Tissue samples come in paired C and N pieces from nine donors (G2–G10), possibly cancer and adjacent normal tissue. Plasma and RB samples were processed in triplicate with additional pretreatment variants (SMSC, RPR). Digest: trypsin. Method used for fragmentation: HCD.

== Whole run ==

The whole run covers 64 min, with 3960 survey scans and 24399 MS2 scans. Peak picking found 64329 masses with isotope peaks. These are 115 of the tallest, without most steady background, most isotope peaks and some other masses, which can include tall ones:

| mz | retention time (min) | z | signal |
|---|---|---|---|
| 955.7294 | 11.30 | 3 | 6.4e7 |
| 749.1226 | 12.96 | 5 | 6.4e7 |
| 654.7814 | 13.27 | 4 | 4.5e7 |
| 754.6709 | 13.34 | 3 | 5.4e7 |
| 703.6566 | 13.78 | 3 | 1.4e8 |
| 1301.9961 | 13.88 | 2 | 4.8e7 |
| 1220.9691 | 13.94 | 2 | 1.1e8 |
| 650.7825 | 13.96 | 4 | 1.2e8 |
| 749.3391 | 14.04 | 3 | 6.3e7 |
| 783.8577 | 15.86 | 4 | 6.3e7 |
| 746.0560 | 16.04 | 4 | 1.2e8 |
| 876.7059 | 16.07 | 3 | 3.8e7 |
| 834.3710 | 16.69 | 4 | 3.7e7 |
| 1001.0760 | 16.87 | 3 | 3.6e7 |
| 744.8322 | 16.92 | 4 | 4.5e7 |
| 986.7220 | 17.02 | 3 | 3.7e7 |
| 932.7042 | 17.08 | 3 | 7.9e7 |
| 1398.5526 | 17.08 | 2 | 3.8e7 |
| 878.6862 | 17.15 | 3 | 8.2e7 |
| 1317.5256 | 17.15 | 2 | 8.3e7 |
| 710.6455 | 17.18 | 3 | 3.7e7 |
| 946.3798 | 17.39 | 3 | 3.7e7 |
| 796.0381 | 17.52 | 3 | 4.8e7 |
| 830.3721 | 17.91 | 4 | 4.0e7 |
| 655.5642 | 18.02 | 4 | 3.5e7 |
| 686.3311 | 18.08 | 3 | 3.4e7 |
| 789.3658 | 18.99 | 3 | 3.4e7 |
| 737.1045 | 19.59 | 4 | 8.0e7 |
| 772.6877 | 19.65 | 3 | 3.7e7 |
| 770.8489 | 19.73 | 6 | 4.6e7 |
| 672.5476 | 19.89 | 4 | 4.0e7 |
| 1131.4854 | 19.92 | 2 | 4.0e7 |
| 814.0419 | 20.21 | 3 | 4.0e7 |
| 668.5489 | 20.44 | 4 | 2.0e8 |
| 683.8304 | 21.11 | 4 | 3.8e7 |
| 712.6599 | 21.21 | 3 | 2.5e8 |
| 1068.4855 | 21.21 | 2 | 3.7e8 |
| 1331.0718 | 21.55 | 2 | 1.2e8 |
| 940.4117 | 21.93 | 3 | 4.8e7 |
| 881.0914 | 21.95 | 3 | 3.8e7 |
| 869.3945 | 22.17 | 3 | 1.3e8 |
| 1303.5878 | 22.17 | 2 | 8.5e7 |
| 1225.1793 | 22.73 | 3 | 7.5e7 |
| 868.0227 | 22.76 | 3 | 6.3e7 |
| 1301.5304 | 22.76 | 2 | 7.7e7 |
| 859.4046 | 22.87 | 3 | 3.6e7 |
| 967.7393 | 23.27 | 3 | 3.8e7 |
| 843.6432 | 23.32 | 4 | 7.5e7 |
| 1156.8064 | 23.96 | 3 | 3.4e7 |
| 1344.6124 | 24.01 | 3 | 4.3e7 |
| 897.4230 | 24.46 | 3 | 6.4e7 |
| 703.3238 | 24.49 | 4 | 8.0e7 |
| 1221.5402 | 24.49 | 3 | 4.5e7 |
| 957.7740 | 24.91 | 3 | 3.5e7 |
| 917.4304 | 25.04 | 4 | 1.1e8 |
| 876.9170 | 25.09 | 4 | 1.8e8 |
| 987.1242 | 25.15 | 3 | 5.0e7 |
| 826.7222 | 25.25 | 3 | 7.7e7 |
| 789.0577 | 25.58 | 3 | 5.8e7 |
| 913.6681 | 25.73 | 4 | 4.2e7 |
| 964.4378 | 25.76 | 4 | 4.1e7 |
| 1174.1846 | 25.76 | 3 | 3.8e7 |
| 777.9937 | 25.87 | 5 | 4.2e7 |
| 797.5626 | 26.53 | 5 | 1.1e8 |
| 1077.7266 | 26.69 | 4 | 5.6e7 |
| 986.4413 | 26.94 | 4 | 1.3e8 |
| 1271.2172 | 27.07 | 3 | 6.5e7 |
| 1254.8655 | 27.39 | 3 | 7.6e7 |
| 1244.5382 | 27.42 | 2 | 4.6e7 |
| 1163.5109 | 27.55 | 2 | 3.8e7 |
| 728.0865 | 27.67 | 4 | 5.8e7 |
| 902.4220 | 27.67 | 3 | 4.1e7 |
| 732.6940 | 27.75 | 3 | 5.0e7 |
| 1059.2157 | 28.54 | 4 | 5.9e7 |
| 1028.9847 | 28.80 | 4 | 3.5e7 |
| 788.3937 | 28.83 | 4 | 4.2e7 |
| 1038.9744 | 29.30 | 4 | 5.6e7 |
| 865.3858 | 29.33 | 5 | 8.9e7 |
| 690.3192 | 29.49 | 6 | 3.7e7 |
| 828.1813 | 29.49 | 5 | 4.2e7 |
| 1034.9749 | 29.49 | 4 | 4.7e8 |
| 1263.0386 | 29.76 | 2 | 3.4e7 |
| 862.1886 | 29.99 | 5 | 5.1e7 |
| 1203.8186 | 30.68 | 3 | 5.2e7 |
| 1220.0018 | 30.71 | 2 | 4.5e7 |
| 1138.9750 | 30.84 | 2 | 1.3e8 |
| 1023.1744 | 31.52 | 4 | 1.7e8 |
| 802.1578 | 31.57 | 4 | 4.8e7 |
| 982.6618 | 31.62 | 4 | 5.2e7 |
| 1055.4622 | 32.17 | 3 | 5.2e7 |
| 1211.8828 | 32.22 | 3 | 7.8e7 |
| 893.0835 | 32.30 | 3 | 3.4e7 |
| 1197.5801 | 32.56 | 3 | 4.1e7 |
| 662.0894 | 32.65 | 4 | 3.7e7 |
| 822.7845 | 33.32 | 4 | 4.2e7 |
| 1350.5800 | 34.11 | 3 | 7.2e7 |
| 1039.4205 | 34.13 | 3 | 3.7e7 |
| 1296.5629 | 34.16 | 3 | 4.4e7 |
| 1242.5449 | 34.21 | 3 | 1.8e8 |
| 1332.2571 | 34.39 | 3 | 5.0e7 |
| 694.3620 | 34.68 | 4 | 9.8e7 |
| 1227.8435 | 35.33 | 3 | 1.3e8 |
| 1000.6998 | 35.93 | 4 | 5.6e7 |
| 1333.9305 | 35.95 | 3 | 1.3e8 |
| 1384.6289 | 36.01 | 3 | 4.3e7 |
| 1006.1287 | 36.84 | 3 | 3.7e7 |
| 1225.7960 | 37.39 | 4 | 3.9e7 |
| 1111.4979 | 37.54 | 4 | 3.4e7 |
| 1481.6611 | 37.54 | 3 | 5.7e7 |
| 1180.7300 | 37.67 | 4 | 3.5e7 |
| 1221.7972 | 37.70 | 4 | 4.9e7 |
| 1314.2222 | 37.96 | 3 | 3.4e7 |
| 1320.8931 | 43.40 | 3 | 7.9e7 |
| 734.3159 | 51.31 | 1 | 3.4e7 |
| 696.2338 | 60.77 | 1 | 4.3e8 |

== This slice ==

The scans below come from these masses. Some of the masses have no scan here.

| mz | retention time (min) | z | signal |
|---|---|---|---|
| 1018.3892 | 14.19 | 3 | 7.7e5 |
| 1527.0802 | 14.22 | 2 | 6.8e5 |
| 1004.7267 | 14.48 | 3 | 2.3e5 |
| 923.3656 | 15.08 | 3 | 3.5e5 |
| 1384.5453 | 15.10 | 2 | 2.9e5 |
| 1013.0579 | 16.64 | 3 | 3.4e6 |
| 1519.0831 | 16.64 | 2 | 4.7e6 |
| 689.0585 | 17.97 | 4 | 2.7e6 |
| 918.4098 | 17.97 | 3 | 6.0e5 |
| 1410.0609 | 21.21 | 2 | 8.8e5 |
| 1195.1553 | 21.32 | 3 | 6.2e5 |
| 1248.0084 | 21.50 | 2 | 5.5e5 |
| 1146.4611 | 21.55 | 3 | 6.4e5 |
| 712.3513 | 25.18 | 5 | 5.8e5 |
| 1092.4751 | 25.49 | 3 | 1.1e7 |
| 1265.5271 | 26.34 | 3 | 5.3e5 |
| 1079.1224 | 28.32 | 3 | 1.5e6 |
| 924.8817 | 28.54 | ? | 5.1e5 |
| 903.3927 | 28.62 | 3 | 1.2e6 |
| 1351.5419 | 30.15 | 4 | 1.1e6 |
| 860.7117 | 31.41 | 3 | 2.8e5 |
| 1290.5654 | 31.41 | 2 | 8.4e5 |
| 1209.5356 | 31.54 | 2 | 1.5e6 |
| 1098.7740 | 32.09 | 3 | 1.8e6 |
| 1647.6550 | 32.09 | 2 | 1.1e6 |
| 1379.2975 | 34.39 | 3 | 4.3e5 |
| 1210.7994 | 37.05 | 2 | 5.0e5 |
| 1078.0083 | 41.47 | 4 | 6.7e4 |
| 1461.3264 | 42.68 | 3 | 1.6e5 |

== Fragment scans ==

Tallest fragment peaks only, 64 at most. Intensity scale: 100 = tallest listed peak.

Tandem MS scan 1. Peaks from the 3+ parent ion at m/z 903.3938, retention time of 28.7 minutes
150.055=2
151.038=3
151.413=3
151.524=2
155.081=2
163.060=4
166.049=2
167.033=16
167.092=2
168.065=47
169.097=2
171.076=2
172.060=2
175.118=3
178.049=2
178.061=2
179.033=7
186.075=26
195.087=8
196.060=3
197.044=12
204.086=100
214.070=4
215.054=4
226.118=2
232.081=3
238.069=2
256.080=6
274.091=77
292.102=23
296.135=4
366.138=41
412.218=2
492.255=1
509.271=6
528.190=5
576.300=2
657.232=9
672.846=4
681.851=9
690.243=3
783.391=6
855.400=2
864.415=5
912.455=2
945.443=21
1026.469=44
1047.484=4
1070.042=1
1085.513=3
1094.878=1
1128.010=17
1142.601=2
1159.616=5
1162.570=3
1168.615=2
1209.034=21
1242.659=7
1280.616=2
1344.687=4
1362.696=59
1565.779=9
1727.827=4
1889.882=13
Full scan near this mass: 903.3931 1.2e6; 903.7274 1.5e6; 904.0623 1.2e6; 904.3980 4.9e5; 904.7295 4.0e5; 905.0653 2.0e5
Suggested sequence: GHTLTLN(HexNAc3Hex4NeuAc1)FTR
Confidence: 90%
Matched peaks:
  175.118 y1
  195.087 b2
  296.135 b3
  492.255 b5-H2O
  167.092 a2
  168.065 ox HexNAc-2H2O
  186.075 ox HexNAc-H2O
  204.086 ox HexNAc
  274.091 ox NeuAc-H2O
  292.102 ox NeuAc
  366.138 ox HexHexNAc
  528.190 ox Hex2HexNAc
  657.232 ox HexHexNAcNeuAc
  681.851 Y1^2
  783.391 Y2^2
  864.415 Y3^2
  945.443 Y4^2
  1026.469 Y5^2
  1159.616 Y0
  1362.696 Y1
  1565.779 Y2
  1727.827 Y3
  1889.882 Y4

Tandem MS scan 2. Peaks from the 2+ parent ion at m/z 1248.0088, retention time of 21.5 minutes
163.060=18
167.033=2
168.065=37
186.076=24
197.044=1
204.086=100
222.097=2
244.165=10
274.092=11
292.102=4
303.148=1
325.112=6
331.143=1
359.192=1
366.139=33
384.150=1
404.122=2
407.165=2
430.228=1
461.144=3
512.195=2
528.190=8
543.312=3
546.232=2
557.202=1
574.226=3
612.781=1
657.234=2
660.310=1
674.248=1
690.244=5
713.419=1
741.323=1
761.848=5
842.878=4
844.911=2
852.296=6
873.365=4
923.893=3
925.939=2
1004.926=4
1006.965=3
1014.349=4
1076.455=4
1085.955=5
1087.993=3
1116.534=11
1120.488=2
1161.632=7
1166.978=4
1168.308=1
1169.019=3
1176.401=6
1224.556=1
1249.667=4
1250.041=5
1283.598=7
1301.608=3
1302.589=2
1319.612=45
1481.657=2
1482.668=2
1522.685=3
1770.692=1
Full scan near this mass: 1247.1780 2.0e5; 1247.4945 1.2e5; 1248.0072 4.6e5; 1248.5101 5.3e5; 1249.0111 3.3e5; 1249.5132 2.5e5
Suggested sequence: NEC(cam)GILADPK plus an N-glycan near 1378 Da; its composition is open
Confidence: 90%
Matched peaks:
  244.165 y2
  359.192 y3
  430.228 y4
  543.312 y5
  713.419 y7
  404.122 b3
  461.144 b4
  574.226 b5
  873.365 b8
  557.202 b5-NH3
  741.323 b7-NH3
  546.232 a5
  168.065 ox HexNAc-2H2O
  186.076 ox HexNAc-H2O
  204.086 ox HexNAc
  366.139 ox HexHexNAc
  528.190 ox Hex2HexNAc
  660.310 Y1^2
  761.848 Y2^2
  842.878 Y3^2
  923.893 Y4^2
  1004.926 Y5^2
  1116.534 Y0
  1319.612 Y1
  1522.685 Y2
  331.143 int C(cam)GI

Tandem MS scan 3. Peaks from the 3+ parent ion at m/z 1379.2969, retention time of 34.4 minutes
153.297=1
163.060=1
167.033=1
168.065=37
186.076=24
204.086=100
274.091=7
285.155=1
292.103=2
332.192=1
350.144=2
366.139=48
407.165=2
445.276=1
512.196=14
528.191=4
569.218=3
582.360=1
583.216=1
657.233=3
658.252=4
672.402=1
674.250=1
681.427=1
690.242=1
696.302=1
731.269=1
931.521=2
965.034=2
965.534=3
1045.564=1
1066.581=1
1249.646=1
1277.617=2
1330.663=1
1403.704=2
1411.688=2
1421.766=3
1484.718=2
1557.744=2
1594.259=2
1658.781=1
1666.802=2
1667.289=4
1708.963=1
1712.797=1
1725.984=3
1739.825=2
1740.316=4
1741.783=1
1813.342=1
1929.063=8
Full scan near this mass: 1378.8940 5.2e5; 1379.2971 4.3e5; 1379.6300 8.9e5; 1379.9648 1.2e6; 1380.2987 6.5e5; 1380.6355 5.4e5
Suggested sequence: GLNIALVNGTTGAVLGQK, glycosylated (about 2409 Da of glycan, composition uncertain), taking the precursor as the M+1 isotope peak
Confidence: 90%
Matched peaks:
  332.192 y3
  445.276 y4
  672.402 y7
  931.521 y10
  1045.564 y11
  285.155 b3
  582.360 b6
  681.427 b7
  168.065 ox HexNAc-2H2O
  186.076 ox HexNAc-H2O
  204.086 ox HexNAc
  274.091 ox NeuAc-H2O
  292.103 ox NeuAc
  366.139 ox HexHexNAc
  512.196 ox HexHexNAcFuc
  528.191 ox Hex2HexNAc
  657.233 ox HexHexNAcNeuAc
  965.034 Y1^2
  1066.581 Y2^2
  1725.984 Y0
  1929.063 Y1
  965.534 Y1^2 isotope

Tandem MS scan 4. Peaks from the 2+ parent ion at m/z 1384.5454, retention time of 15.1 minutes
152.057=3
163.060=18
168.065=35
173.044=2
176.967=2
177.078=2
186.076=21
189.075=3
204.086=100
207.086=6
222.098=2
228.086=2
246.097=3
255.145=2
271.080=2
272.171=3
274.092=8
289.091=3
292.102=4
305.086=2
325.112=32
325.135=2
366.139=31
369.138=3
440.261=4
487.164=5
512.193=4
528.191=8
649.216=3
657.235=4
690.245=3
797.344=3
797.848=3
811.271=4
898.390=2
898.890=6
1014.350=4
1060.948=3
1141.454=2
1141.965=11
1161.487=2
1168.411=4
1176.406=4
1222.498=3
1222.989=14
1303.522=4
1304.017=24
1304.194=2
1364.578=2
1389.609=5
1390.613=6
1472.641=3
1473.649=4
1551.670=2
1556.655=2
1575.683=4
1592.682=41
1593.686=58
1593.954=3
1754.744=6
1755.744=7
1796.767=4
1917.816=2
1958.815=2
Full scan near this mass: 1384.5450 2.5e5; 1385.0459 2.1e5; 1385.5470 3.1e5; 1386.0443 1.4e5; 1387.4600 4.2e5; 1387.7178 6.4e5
Suggested sequence: VESGENC(cam)SSPAPR carrying about 1378 Da of N-glycan of unsettled composition
Confidence: 90%
Matched peaks:
  272.171 y2
  440.261 y4
  1161.487 y11
  255.145 y2-NH3
  168.065 ox HexNAc-2H2O
  186.076 ox HexNAc-H2O
  204.086 ox HexNAc
  366.139 ox HexHexNAc
  528.191 ox Hex2HexNAc
  898.390 Y2^2
  1141.454 Y5^2
  1389.609 Y0
  1592.682 Y1
  1390.613 Y0 isotope
  1593.686 Y1 isotope

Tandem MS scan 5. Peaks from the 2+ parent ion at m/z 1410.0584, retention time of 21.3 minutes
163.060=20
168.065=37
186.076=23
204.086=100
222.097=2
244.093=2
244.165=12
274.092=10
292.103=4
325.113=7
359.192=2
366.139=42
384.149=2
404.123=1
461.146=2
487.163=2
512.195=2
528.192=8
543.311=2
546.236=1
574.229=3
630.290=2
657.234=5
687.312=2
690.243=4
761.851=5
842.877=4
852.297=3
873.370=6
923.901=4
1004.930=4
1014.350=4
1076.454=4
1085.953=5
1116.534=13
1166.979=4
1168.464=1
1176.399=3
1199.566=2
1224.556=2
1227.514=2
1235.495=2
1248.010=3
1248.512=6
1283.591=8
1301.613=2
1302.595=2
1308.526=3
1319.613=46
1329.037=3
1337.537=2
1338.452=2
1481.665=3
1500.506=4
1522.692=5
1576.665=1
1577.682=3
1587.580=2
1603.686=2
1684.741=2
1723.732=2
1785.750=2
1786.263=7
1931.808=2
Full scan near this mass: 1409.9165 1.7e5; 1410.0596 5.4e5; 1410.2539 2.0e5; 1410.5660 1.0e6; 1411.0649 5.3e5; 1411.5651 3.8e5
Suggested sequence: NEC(cam)GILADPK plus an N-glycan near 1703 Da; its composition is open
Confidence: 90%
Matched peaks:
  244.165 y2
  359.192 y3
  543.311 y5
  244.093 b2
  404.123 b3
  461.146 b4
  574.229 b5
  687.312 b6
  873.370 b8
  546.236 a5
  168.065 ox HexNAc-2H2O
  186.076 ox HexNAc-H2O
  204.086 ox HexNAc
  366.139 ox HexHexNAc
  528.192 ox Hex2HexNAc
  761.851 Y2^2
  842.877 Y3^2
  923.901 Y4^2
  1004.930 Y5^2
  1116.534 Y0
  1319.613 Y1
  1522.692 Y2
  1684.741 Y3

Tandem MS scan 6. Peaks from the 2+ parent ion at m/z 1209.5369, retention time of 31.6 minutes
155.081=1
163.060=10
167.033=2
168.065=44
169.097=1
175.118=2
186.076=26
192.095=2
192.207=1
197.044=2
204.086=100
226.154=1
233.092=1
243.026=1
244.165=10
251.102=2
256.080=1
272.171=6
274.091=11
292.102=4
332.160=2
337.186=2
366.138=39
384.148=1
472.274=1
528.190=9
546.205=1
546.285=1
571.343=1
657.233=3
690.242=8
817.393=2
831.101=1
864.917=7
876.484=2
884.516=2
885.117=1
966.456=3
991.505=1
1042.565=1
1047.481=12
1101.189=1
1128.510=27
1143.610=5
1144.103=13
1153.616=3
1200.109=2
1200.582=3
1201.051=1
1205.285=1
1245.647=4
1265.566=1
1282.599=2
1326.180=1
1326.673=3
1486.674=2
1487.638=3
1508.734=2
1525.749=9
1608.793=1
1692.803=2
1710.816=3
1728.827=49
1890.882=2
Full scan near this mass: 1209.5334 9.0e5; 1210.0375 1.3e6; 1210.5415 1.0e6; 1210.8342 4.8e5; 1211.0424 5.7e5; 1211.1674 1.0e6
Suggested sequence: YSVANDTGFVDIPK with an N-glycan of about 892 Da, composition not settled
Confidence: 90%
Matched peaks:
  244.165 y2
  472.274 y4
  571.343 y5
  876.484 y8
  991.505 y9
  251.102 b2
  1282.599 b12
  226.154 y2-H2O
  233.092 b2-H2O
  332.160 b3-H2O
  1265.566 b12-NH3
  168.065 ox HexNAc-2H2O
  186.076 ox HexNAc-H2O
  204.086 ox HexNAc
  366.138 ox HexHexNAc
  528.190 ox Hex2HexNAc
  864.917 Y1^2
  966.456 Y2^2
  1047.481 Y3^2
  1128.510 Y4^2
  1525.749 Y0
  1728.827 Y1

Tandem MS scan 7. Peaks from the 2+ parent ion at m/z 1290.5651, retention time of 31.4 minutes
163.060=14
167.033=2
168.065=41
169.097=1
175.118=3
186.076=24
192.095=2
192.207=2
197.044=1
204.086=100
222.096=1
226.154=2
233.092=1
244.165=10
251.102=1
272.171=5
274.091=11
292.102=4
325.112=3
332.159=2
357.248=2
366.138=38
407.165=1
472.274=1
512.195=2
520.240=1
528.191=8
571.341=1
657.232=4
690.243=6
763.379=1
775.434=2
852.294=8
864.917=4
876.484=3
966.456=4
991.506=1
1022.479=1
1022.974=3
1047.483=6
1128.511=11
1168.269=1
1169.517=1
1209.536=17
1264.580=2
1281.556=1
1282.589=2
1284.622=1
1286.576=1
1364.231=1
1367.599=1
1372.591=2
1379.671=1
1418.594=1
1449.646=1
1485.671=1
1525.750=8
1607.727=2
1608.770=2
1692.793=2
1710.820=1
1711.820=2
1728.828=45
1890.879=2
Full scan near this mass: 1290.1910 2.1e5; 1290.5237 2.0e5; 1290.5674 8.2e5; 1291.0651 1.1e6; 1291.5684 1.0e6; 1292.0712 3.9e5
Suggested sequence: YSVANDTGFVDIPK plus an N-glycan near 1054 Da; its composition is open
Confidence: 90%
Matched peaks:
  244.165 y2
  357.248 y3
  472.274 y4
  571.341 y5
  775.434 y7
  876.484 y8
  991.506 y9
  251.102 b2
  1169.517 b11
  1282.589 b12
  226.154 y2-H2O
  233.092 b2-H2O
  332.159 b3-H2O
  1264.580 b12-H2O
  168.065 ox HexNAc-2H2O
  186.076 ox HexNAc-H2O
  204.086 ox HexNAc
  366.138 ox HexHexNAc
  528.191 ox Hex2HexNAc
  763.379 Y0^2
  864.917 Y1^2
  966.456 Y2^2
  1047.483 Y3^2
  1128.511 Y4^2
  1209.536 Y5^2
  1525.750 Y0
  1728.828 Y1

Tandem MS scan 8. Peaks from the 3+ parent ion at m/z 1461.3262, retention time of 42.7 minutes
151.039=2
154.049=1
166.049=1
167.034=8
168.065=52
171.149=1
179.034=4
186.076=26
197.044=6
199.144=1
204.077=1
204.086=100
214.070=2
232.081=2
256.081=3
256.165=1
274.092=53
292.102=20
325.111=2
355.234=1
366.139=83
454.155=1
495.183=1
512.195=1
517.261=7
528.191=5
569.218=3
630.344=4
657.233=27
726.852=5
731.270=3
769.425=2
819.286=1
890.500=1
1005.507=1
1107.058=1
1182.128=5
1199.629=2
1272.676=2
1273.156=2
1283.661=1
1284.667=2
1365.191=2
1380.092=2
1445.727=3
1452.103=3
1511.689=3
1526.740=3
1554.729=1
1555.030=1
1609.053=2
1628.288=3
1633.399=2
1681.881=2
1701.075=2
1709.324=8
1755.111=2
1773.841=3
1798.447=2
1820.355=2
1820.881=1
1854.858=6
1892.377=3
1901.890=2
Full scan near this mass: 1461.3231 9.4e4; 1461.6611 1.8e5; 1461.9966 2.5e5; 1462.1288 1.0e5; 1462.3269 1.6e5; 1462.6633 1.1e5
Suggested sequence: VVGVPYQGN(HexNAc4Hex6Fuc1NeuAc1)ATALFILPSEGK
Confidence: 90%
Matched peaks:
  517.261 y5
  630.344 y6
  890.500 y8
  199.144 b2
  256.165 b3
  355.234 b4
  171.149 a2
  168.065 ox HexNAc-2H2O
  186.076 ox HexNAc-H2O
  204.086 ox HexNAc
  274.092 ox NeuAc-H2O
  292.102 ox NeuAc
  366.139 ox HexHexNAc
  512.195 ox HexHexNAcFuc
  528.191 ox Hex2HexNAc
  657.233 ox HexHexNAcNeuAc
  1182.128 Y1^2
  1283.661 Y2^2
  1445.727 Y4^2
  1526.740 Y5^2

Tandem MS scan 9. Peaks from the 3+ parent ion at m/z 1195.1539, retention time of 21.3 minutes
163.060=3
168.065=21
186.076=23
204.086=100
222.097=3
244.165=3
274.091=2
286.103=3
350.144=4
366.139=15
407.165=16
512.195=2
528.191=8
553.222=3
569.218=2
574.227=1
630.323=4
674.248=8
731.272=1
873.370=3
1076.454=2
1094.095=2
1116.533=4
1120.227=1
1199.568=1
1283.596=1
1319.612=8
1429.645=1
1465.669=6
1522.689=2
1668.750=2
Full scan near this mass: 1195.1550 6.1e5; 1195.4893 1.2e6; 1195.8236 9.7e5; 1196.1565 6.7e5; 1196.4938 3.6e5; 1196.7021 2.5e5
Suggested sequence: NEC(cam)GILADPK carrying about 2467 Da of N-glycan of unsettled composition
Confidence: 90%
Matched peaks:
  244.165 y2
  574.227 b5
  873.370 b8
  168.065 ox HexNAc-2H2O
  186.076 ox HexNAc-H2O
  204.086 ox HexNAc
  366.139 ox HexHexNAc
  512.195 ox HexHexNAcFuc
  528.191 ox Hex2HexNAc
  1116.533 Y0
  1319.612 Y1
  1465.669 Y1+Fuc
  1522.689 Y2
  1668.750 Y2+Fuc

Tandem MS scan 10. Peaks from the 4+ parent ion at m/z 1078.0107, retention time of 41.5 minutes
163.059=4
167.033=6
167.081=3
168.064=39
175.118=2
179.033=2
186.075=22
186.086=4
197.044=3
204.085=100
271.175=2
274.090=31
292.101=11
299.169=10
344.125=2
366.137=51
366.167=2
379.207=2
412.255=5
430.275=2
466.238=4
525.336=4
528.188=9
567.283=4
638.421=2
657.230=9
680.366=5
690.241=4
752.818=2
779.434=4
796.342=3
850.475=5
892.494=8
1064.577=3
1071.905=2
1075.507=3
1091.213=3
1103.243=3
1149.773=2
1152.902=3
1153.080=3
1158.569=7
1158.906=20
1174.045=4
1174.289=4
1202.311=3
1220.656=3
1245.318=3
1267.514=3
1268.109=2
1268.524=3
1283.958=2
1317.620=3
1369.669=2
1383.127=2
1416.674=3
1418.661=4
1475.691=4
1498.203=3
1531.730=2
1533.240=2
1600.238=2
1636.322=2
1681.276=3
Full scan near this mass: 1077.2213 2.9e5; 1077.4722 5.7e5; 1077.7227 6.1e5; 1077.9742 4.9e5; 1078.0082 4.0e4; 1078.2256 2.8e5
Suggested sequence: unassigned

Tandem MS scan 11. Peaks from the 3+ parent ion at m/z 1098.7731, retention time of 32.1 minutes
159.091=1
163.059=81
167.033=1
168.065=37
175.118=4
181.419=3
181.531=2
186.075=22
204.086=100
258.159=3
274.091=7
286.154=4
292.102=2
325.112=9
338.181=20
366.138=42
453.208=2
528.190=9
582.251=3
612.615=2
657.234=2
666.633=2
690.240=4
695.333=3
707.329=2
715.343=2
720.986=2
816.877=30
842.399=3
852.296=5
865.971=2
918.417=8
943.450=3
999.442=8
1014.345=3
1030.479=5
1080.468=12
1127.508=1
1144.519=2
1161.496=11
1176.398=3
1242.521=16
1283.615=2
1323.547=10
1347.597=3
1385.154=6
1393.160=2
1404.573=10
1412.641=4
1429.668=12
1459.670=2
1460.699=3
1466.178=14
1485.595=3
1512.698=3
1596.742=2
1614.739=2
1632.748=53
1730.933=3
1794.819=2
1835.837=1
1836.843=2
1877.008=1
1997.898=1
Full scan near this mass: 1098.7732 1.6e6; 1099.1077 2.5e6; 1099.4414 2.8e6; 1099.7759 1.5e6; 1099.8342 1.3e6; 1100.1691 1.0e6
Suggested sequence: VWNSTFIEDYR carrying about 1865 Da of N-glycan of unsettled composition
Confidence: 90%
Matched peaks:
  175.118 y1
  338.181 y2
  453.208 y3
  582.251 y4
  695.333 y5
  842.399 y6
  943.450 y7
  1030.479 y8
  1144.519 y9
  286.154 b2
  258.159 a2
  168.065 ox HexNAc-2H2O
  186.075 ox HexNAc-H2O
  204.086 ox HexNAc
  366.138 ox HexHexNAc
  528.190 ox Hex2HexNAc
  612.615 Y2^3
  666.633 Y3^3
  715.343 Y0^2
  816.877 Y1^2
  918.417 Y2^2
  999.442 Y3^2
  1080.468 Y4^2
  1161.496 Y5^2
  1429.668 Y0
  1632.748 Y1
  1835.837 Y2
  159.091 imm(W)
  1836.843 Y2 isotope

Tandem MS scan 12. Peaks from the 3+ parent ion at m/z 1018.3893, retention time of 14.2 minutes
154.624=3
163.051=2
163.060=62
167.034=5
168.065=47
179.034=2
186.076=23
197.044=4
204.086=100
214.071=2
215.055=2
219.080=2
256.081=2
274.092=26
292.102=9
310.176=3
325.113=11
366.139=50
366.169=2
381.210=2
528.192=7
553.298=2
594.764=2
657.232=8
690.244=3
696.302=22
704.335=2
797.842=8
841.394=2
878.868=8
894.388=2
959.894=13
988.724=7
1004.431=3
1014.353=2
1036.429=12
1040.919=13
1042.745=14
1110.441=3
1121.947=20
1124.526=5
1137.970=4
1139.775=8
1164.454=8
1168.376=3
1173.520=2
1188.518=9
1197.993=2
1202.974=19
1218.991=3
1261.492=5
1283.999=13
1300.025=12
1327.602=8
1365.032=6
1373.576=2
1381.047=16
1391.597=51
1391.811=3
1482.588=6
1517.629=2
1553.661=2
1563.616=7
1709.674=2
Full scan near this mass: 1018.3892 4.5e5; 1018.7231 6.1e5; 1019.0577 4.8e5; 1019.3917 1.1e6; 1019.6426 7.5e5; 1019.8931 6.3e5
Suggested sequence: AM(ox)SSNETAAYK, glycosylated (about 1865 Da of glycan, composition uncertain)
Confidence: 90%
Matched peaks:
  310.176 y2
  381.210 y3
  553.298 y5
  219.080 b2
  168.065 ox HexNAc-2H2O
  186.076 ox HexNAc-H2O
  204.086 ox HexNAc
  366.139 ox HexHexNAc
  528.192 ox Hex2HexNAc
  594.764 Y0^2
  696.302 Y1^2
  797.842 Y2^2
  878.868 Y3^2
  959.894 Y4^2
  1040.919 Y5^2
  1188.518 Y0
  1391.597 Y1

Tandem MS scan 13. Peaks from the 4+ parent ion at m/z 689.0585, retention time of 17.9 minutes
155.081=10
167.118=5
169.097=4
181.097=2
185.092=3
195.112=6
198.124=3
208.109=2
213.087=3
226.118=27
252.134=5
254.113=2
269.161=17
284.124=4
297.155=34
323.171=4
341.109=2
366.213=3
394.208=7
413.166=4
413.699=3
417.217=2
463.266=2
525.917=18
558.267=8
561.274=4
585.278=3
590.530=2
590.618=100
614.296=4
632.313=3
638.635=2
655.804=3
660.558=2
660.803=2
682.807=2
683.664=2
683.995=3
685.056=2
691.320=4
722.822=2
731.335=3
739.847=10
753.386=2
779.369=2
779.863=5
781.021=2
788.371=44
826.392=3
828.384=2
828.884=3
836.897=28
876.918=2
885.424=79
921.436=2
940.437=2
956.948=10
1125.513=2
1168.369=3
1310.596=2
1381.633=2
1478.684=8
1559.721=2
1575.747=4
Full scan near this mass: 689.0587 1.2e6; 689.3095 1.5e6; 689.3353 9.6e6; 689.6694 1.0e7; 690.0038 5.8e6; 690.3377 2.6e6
Suggested sequence: DPAEGDGAQPEETPRDGDKPEETQGK
Confidence: 90%
Matched peaks:
  691.320 y6
  788.371 y7
  779.369 y14^2
  956.948 y17^2
  781.021 y22^3
  213.087 b2
  284.124 b3
  413.166 b4
  1310.596 y25-H2O^2
  185.092 a2

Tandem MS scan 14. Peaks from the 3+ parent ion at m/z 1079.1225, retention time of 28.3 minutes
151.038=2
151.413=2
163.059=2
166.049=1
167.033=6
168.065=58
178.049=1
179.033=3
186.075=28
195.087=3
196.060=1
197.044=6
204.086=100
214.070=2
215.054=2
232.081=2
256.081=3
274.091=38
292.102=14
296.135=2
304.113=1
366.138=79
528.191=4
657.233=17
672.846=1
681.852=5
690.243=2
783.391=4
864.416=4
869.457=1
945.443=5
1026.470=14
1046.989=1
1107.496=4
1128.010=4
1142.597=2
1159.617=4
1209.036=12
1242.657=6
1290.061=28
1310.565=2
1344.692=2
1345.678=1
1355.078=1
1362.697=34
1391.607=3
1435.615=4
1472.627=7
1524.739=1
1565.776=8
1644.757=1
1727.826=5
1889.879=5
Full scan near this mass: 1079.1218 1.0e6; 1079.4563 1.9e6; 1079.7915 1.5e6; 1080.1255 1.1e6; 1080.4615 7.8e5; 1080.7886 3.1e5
Suggested sequence: GHTLTLN(HexNAc4Hex6NeuAc1)FTR
Confidence: 90%
Matched peaks:
  195.087 b2
  296.135 b3
  168.065 ox HexNAc-2H2O
  186.075 ox HexNAc-H2O
  204.086 ox HexNAc
  274.091 ox NeuAc-H2O
  292.102 ox NeuAc
  366.138 ox HexHexNAc
  528.191 ox Hex2HexNAc
  657.233 ox HexHexNAcNeuAc
  681.852 Y1^2
  783.391 Y2^2
  864.416 Y3^2
  945.443 Y4^2
  1026.470 Y5^2
  1159.617 Y0
  1362.697 Y1
  1565.776 Y2
  1727.826 Y3
  1889.879 Y4

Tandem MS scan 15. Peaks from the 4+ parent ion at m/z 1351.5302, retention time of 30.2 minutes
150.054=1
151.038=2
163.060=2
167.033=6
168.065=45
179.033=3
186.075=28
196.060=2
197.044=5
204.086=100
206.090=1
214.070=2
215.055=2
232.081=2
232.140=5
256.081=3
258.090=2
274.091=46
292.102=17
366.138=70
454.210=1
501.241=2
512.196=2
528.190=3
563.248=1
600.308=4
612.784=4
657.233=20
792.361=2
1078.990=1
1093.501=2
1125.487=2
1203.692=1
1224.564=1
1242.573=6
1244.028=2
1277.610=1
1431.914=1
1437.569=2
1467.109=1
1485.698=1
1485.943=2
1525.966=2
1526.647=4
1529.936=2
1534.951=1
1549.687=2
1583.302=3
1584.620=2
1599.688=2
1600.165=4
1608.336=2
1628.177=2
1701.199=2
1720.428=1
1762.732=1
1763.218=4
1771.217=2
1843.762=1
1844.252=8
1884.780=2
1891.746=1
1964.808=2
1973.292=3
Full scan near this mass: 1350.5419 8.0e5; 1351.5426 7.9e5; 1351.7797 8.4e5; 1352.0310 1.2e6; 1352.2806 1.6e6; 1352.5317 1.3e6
Suggested sequence: no confident match

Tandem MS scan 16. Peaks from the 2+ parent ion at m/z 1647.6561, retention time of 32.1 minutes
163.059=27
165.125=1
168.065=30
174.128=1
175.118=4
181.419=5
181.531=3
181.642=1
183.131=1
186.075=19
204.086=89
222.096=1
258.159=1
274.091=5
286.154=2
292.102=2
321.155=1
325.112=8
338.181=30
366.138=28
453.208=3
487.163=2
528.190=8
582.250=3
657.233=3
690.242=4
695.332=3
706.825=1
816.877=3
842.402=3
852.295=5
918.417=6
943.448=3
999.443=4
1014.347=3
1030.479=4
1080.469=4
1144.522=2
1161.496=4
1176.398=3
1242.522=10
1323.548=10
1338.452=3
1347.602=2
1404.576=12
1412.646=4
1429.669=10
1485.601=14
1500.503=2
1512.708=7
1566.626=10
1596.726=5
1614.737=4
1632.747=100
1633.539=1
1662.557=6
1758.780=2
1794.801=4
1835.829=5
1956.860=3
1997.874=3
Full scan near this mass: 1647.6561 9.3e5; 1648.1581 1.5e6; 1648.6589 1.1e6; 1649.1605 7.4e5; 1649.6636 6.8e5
Suggested sequence: VWNSTFIEDYR plus an N-glycan near 1865 Da; its composition is open
Confidence: 90%
Matched peaks:
  175.118 y1
  338.181 y2
  453.208 y3
  582.250 y4
  695.332 y5
  842.402 y6
  943.448 y7
  1030.479 y8
  1144.522 y9
  286.154 b2
  321.155 y2-NH3
  258.159 a2
  168.065 ox HexNAc-2H2O
  186.075 ox HexNAc-H2O
  204.086 ox HexNAc
  366.138 ox HexHexNAc
  528.190 ox Hex2HexNAc
  816.877 Y1^2
  918.417 Y2^2
  999.443 Y3^2
  1080.469 Y4^2
  1161.496 Y5^2
  1429.669 Y0
  1632.747 Y1
  1835.829 Y2
  1997.874 Y3

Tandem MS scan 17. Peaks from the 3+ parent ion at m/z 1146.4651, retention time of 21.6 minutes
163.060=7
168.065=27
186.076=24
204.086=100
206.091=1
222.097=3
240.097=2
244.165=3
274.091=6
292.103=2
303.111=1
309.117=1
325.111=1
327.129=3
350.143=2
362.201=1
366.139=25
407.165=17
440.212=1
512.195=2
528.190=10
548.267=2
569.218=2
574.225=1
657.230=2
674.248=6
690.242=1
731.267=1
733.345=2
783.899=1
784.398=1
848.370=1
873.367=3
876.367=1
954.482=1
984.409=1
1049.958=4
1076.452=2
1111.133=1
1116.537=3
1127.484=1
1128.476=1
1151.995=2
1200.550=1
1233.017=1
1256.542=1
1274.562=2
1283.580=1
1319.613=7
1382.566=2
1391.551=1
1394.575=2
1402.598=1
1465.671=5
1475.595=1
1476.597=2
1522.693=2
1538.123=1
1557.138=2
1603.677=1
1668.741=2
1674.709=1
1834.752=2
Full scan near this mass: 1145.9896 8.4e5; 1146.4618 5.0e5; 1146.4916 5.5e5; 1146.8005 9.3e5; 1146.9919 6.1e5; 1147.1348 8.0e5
Suggested sequence: NEC(cam)GILADPK plus an N-glycan near 2321 Da; its composition is open
Confidence: 90%
Matched peaks:
  244.165 y2
  574.225 b5
  873.367 b8
  168.065 ox HexNAc-2H2O
  186.076 ox HexNAc-H2O
  204.086 ox HexNAc
  366.139 ox HexHexNAc
  512.195 ox HexHexNAcFuc
  528.190 ox Hex2HexNAc
  733.345 Y1+Fuc^2
  1116.537 Y0
  1319.613 Y1
  1465.671 Y1+Fuc
  1522.693 Y2
  1668.741 Y2+Fuc

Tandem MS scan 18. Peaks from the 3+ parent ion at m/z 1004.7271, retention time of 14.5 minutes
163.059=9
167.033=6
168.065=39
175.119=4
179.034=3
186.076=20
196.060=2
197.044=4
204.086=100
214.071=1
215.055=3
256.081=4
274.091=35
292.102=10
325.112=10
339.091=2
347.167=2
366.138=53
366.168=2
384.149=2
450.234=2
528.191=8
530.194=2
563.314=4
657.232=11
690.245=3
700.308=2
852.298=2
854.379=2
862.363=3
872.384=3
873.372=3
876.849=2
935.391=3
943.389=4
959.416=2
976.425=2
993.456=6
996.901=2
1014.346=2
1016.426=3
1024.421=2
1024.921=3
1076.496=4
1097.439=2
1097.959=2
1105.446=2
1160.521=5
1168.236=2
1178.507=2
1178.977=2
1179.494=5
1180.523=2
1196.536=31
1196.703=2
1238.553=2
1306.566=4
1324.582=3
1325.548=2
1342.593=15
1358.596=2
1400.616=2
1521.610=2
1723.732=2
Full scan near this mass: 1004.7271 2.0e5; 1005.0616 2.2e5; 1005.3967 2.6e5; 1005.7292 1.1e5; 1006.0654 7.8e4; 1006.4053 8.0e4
Suggested sequence: N(HexNAc3Hex6Fuc1NeuAc1)NSDISSTR
Confidence: 90%
Matched peaks:
  175.119 y1
  450.234 y4
  563.314 y5
  168.065 ox HexNAc-2H2O
  186.076 ox HexNAc-H2O
  204.086 ox HexNAc
  274.091 ox NeuAc-H2O
  292.102 ox NeuAc
  366.138 ox HexHexNAc
  528.191 ox Hex2HexNAc
  657.232 ox HexHexNAcNeuAc
  700.308 Y2^2
  862.363 Y4^2
  943.389 Y5^2
  993.456 Y0
  1196.536 Y1
  1342.593 Y1+Fuc
  1723.732 Y4

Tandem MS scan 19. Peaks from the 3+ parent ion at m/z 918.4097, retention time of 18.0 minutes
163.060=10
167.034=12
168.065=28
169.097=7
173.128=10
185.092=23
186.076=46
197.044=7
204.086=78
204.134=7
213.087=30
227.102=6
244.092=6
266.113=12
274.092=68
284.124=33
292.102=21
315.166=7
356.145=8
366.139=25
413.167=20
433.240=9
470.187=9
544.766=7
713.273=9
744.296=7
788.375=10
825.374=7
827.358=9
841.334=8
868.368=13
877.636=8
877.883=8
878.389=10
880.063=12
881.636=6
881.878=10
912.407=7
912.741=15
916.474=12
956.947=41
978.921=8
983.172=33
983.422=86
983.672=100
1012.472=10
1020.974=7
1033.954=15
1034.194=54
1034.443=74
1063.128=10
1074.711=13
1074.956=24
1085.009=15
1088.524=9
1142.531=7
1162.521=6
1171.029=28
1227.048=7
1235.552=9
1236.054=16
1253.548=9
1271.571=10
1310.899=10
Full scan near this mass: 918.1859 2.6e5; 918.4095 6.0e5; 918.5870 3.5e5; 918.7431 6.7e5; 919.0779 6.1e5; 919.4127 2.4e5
Same neutral mass as scan 13, in a different charge state and at about the same time. Recurring here: that scan's b2, b3, b4, y7 and y17^2.
Suggested sequence: DPAEGDGAQPEETPRDGDKPEETQGK
Confidence: 90%
Matched peaks:
  204.134 y2
  433.240 y4
  788.375 y7
  916.474 y8
  1088.524 y10
  544.766 y10^2
  956.947 y17^2
  1020.974 y18^2
  1085.009 y20^2
  1171.029 y22^2
  1235.552 y23^2
  880.063 y25^3
  213.087 b2
  284.124 b3
  413.167 b4
  470.187 b5
  713.273 b8
  841.334 b9
  983.422 b19^2
  315.166 y3-NH3
  1012.472 y18-NH3^2
  1162.521 y22-NH3^2
  1227.048 y23-NH3^2
  266.113 b3-H2O
  185.092 a2
  912.407 precursor-H2O^3
  912.741 precursor-NH3^3
  244.092 int DGA
  356.145 int PEE
  1236.054 y23^2 isotope

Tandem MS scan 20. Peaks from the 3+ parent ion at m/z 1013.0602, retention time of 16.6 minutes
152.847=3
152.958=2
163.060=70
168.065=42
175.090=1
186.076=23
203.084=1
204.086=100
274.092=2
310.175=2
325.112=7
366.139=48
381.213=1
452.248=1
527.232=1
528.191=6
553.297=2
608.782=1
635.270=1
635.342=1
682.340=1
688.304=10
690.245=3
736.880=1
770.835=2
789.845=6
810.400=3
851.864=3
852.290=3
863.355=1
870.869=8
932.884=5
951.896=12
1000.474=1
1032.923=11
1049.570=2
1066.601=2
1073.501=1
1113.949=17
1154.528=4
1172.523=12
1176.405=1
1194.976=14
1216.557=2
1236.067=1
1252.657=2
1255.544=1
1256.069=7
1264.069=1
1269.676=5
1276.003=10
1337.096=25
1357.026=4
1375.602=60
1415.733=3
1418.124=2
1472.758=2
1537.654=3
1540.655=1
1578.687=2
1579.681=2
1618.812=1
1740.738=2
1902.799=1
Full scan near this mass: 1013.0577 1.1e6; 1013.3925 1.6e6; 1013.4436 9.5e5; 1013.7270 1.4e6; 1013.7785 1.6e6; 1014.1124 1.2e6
Suggested sequence: AMSSN(HexNAc2Hex9)ETAAYK
Confidence: 90%
Matched peaks:
  310.175 y2
  381.213 y3
  452.248 y4
  553.297 y5
  682.340 y6
  203.084 b2
  863.355 b9
  175.090 a2
  168.065 ox HexNAc-2H2O
  186.076 ox HexNAc-H2O
  204.086 ox HexNAc
  366.139 ox HexHexNAc
  528.191 ox Hex2HexNAc
  688.304 Y1^2
  789.845 Y2^2
  870.869 Y3^2
  951.896 Y4^2
  1032.923 Y5^2
  1172.523 Y0
  1375.602 Y1
  1578.687 Y2
  1740.738 Y3
  1902.799 Y4
  1579.681 Y2 isotope

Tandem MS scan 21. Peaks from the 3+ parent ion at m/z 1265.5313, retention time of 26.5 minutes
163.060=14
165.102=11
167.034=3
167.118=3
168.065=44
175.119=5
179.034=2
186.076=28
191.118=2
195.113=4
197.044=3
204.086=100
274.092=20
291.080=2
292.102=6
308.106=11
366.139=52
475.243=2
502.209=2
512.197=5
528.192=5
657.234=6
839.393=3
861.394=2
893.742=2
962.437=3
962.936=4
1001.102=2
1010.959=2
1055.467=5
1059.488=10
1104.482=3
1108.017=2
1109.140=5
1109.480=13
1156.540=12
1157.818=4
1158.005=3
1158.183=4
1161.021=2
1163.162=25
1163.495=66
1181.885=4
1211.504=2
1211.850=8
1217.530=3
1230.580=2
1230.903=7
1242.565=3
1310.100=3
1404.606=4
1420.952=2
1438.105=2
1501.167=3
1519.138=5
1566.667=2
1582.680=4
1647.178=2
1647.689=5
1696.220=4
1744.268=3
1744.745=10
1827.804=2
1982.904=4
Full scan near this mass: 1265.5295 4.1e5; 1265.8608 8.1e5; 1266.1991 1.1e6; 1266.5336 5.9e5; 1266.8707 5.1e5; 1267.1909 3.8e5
Suggested sequence: unknown

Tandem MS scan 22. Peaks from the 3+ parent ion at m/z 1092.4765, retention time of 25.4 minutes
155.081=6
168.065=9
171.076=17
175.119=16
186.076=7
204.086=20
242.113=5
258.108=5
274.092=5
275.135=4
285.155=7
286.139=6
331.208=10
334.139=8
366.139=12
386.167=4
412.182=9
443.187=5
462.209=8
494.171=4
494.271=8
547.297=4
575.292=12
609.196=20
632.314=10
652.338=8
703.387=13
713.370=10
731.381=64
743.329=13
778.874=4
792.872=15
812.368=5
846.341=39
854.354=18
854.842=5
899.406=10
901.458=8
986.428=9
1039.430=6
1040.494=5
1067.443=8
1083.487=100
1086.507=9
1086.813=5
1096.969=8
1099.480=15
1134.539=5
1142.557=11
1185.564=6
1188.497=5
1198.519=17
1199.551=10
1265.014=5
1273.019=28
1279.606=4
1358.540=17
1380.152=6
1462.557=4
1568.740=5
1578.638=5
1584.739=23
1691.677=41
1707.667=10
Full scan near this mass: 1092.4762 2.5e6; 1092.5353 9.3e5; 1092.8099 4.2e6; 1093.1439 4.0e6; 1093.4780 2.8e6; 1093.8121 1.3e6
Suggested sequence: GPP(ox)GHLGVP(ox)GP(ox)QGP(ox)SGQP(ox)GYC(cam)DPSSC(cam)SAYGVR
Confidence: 65%
Alternative assignments: GP(ox)PGHLGVP(ox)GP(ox)QGP(ox)SGQP(ox)GYC(cam)DPSSC(cam)SAYGVR (confidence 10%)
Matched peaks (best match):
  175.119 y1
  331.208 y3
  494.271 y4
  652.338 y6
  812.368 y7
  899.406 y8
  986.428 y9
  1083.487 y10
  1198.519 y11
  1358.540 y12
  1578.638 y14
  1691.677 y15
  846.341 y15^2
  1273.019 y24^2
  155.081 b2
  462.209 b5
  575.292 b6
  632.314 b7
  731.381 b8
  901.458 b10
  1142.557 b12
  1584.739 b17
  792.872 b17^2
  1096.969 b22^2
  713.370 b8-H2O
  547.297 a6
  703.387 a8
  171.076 int P(ox)G
  242.113 int P(ox)Q
  258.108 int GP(ox)S
  334.139 int P(ox)GY
  386.167 int QGP(ox)S
  412.182 int P(ox)GP(ox)Q
  494.171 int P(ox)GYC(cam)
  609.196 int P(ox)GYC(cam)D

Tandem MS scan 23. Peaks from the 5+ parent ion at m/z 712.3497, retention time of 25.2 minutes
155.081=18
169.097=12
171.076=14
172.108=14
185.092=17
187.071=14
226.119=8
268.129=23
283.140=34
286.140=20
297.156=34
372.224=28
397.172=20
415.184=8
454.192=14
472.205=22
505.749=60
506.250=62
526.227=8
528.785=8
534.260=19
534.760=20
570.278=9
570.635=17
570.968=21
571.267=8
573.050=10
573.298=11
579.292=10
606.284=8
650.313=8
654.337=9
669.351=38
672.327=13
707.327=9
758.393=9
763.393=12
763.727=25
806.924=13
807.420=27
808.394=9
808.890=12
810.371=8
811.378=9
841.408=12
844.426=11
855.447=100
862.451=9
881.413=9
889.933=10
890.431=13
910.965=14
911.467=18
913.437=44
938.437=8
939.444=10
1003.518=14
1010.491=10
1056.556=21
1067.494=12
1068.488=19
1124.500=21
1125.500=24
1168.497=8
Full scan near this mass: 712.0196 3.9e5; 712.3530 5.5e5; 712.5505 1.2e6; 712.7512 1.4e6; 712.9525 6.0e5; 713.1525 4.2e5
Suggested sequence: (ac)-AATEGVGEAAQGGEPGQPAQPPPQPHPPPPQQQHK
Confidence: 90%
Matched peaks:
  862.451 y7
  1056.556 y9
  528.785 y9^2
  758.393 y13^2
  806.924 y14^2
  855.447 y15^2
  570.635 y15^3
  1003.518 y18^2
  669.351 y18^3
  763.393 y21^3
  844.426 y24^3
  185.092 b2
  286.140 b3
  415.184 b4
  472.205 b5
  571.267 b6
  910.965 y16-NH3^2
  268.129 b3-H2O
  397.172 b4-H2O
  454.192 b5-H2O
  810.371 b9-H2O
  881.413 b10-H2O
  1124.500 b13-NH3
  283.140 int PGQ
  297.156 int QPA
  579.292 int PPQQQ
  654.337 int PPPQPH
  570.968 y15^3 isotope
  763.727 y21^3 isotope
  911.467 y16-NH3^2 isotope
  1125.500 b13-NH3 isotope

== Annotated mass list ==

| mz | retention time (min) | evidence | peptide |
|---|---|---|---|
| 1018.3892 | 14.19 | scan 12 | AM(ox)SSNETAAYK, glycosylated (about 1865 Da of glycan, composition uncertain) |
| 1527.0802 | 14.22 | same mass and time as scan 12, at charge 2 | AM(ox)SSNETAAYK plus an N-glycan near 1865 Da; its composition is open |
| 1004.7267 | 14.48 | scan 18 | N(HexNAc3Hex6Fuc1NeuAc1)NSDISSTR |
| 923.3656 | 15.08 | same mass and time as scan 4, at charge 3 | VESGENC(cam)SSPAPR with an N-glycan of about 1378 Da, composition not settled |
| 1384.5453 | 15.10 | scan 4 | VESGENC(cam)SSPAPR carrying about 1378 Da of N-glycan of unsettled composition |
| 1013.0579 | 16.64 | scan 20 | AMSSN(HexNAc2Hex9)ETAAYK |
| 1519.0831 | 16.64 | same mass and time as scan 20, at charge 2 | AMSSN(HexNAc2Hex9)ETAAYK |
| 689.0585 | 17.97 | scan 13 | DPAEGDGAQPEETPRDGDKPEETQGK |
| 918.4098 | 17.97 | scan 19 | DPAEGDGAQPEETPRDGDKPEETQGK |
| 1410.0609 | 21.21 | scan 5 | NEC(cam)GILADPK plus an N-glycan near 1703 Da; its composition is open |
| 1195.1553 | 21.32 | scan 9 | NEC(cam)GILADPK, glycosylated (about 2467 Da of glycan, composition uncertain) |
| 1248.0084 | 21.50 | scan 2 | NEC(cam)GILADPK plus an N-glycan near 1378 Da; its composition is open |
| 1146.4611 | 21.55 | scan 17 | NEC(cam)GILADPK with an N-glycan of about 2321 Da, composition not settled |
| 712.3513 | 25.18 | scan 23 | (ac)-AATEGVGEAAQGGEPGQPAQPPPQPHPPPPQQQHK |
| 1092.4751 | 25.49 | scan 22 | GPP(ox)GHLGVP(ox)GP(ox)QGP(ox)SGQP(ox)GYC(cam)DPSSC(cam)SAYGVR (uncertain) |
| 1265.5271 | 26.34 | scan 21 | unassigned |
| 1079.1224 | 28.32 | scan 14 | GHTLTLN(HexNAc4Hex6NeuAc1)FTR |
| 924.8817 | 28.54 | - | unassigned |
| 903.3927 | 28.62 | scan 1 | GHTLTLN(HexNAc3Hex4NeuAc1)FTR |
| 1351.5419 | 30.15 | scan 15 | unassigned |
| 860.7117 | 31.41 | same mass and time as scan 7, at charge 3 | YSVANDTGFVDIPK with an N-glycan of about 1054 Da, composition not settled |
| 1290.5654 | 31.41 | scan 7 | YSVANDTGFVDIPK plus an N-glycan near 1054 Da; its composition is open |
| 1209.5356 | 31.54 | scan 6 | YSVANDTGFVDIPK, glycosylated (about 892 Da of glycan, composition uncertain) |
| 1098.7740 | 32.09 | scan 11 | VWNSTFIEDYR, glycosylated (about 1865 Da of glycan, composition uncertain) |
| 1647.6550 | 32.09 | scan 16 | VWNSTFIEDYR plus an N-glycan near 1865 Da; its composition is open |
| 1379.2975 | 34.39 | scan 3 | GLNIALVNGTTGAVLGQK, glycosylated (about 2409 Da of glycan, composition uncertain), taking the precursor as the M+1 isotope peak |
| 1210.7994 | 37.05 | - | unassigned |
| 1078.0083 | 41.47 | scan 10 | unassigned |
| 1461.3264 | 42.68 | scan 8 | VVGVPYQGN(HexNAc4Hex6Fuc1NeuAc1)ATALFILPSEGK |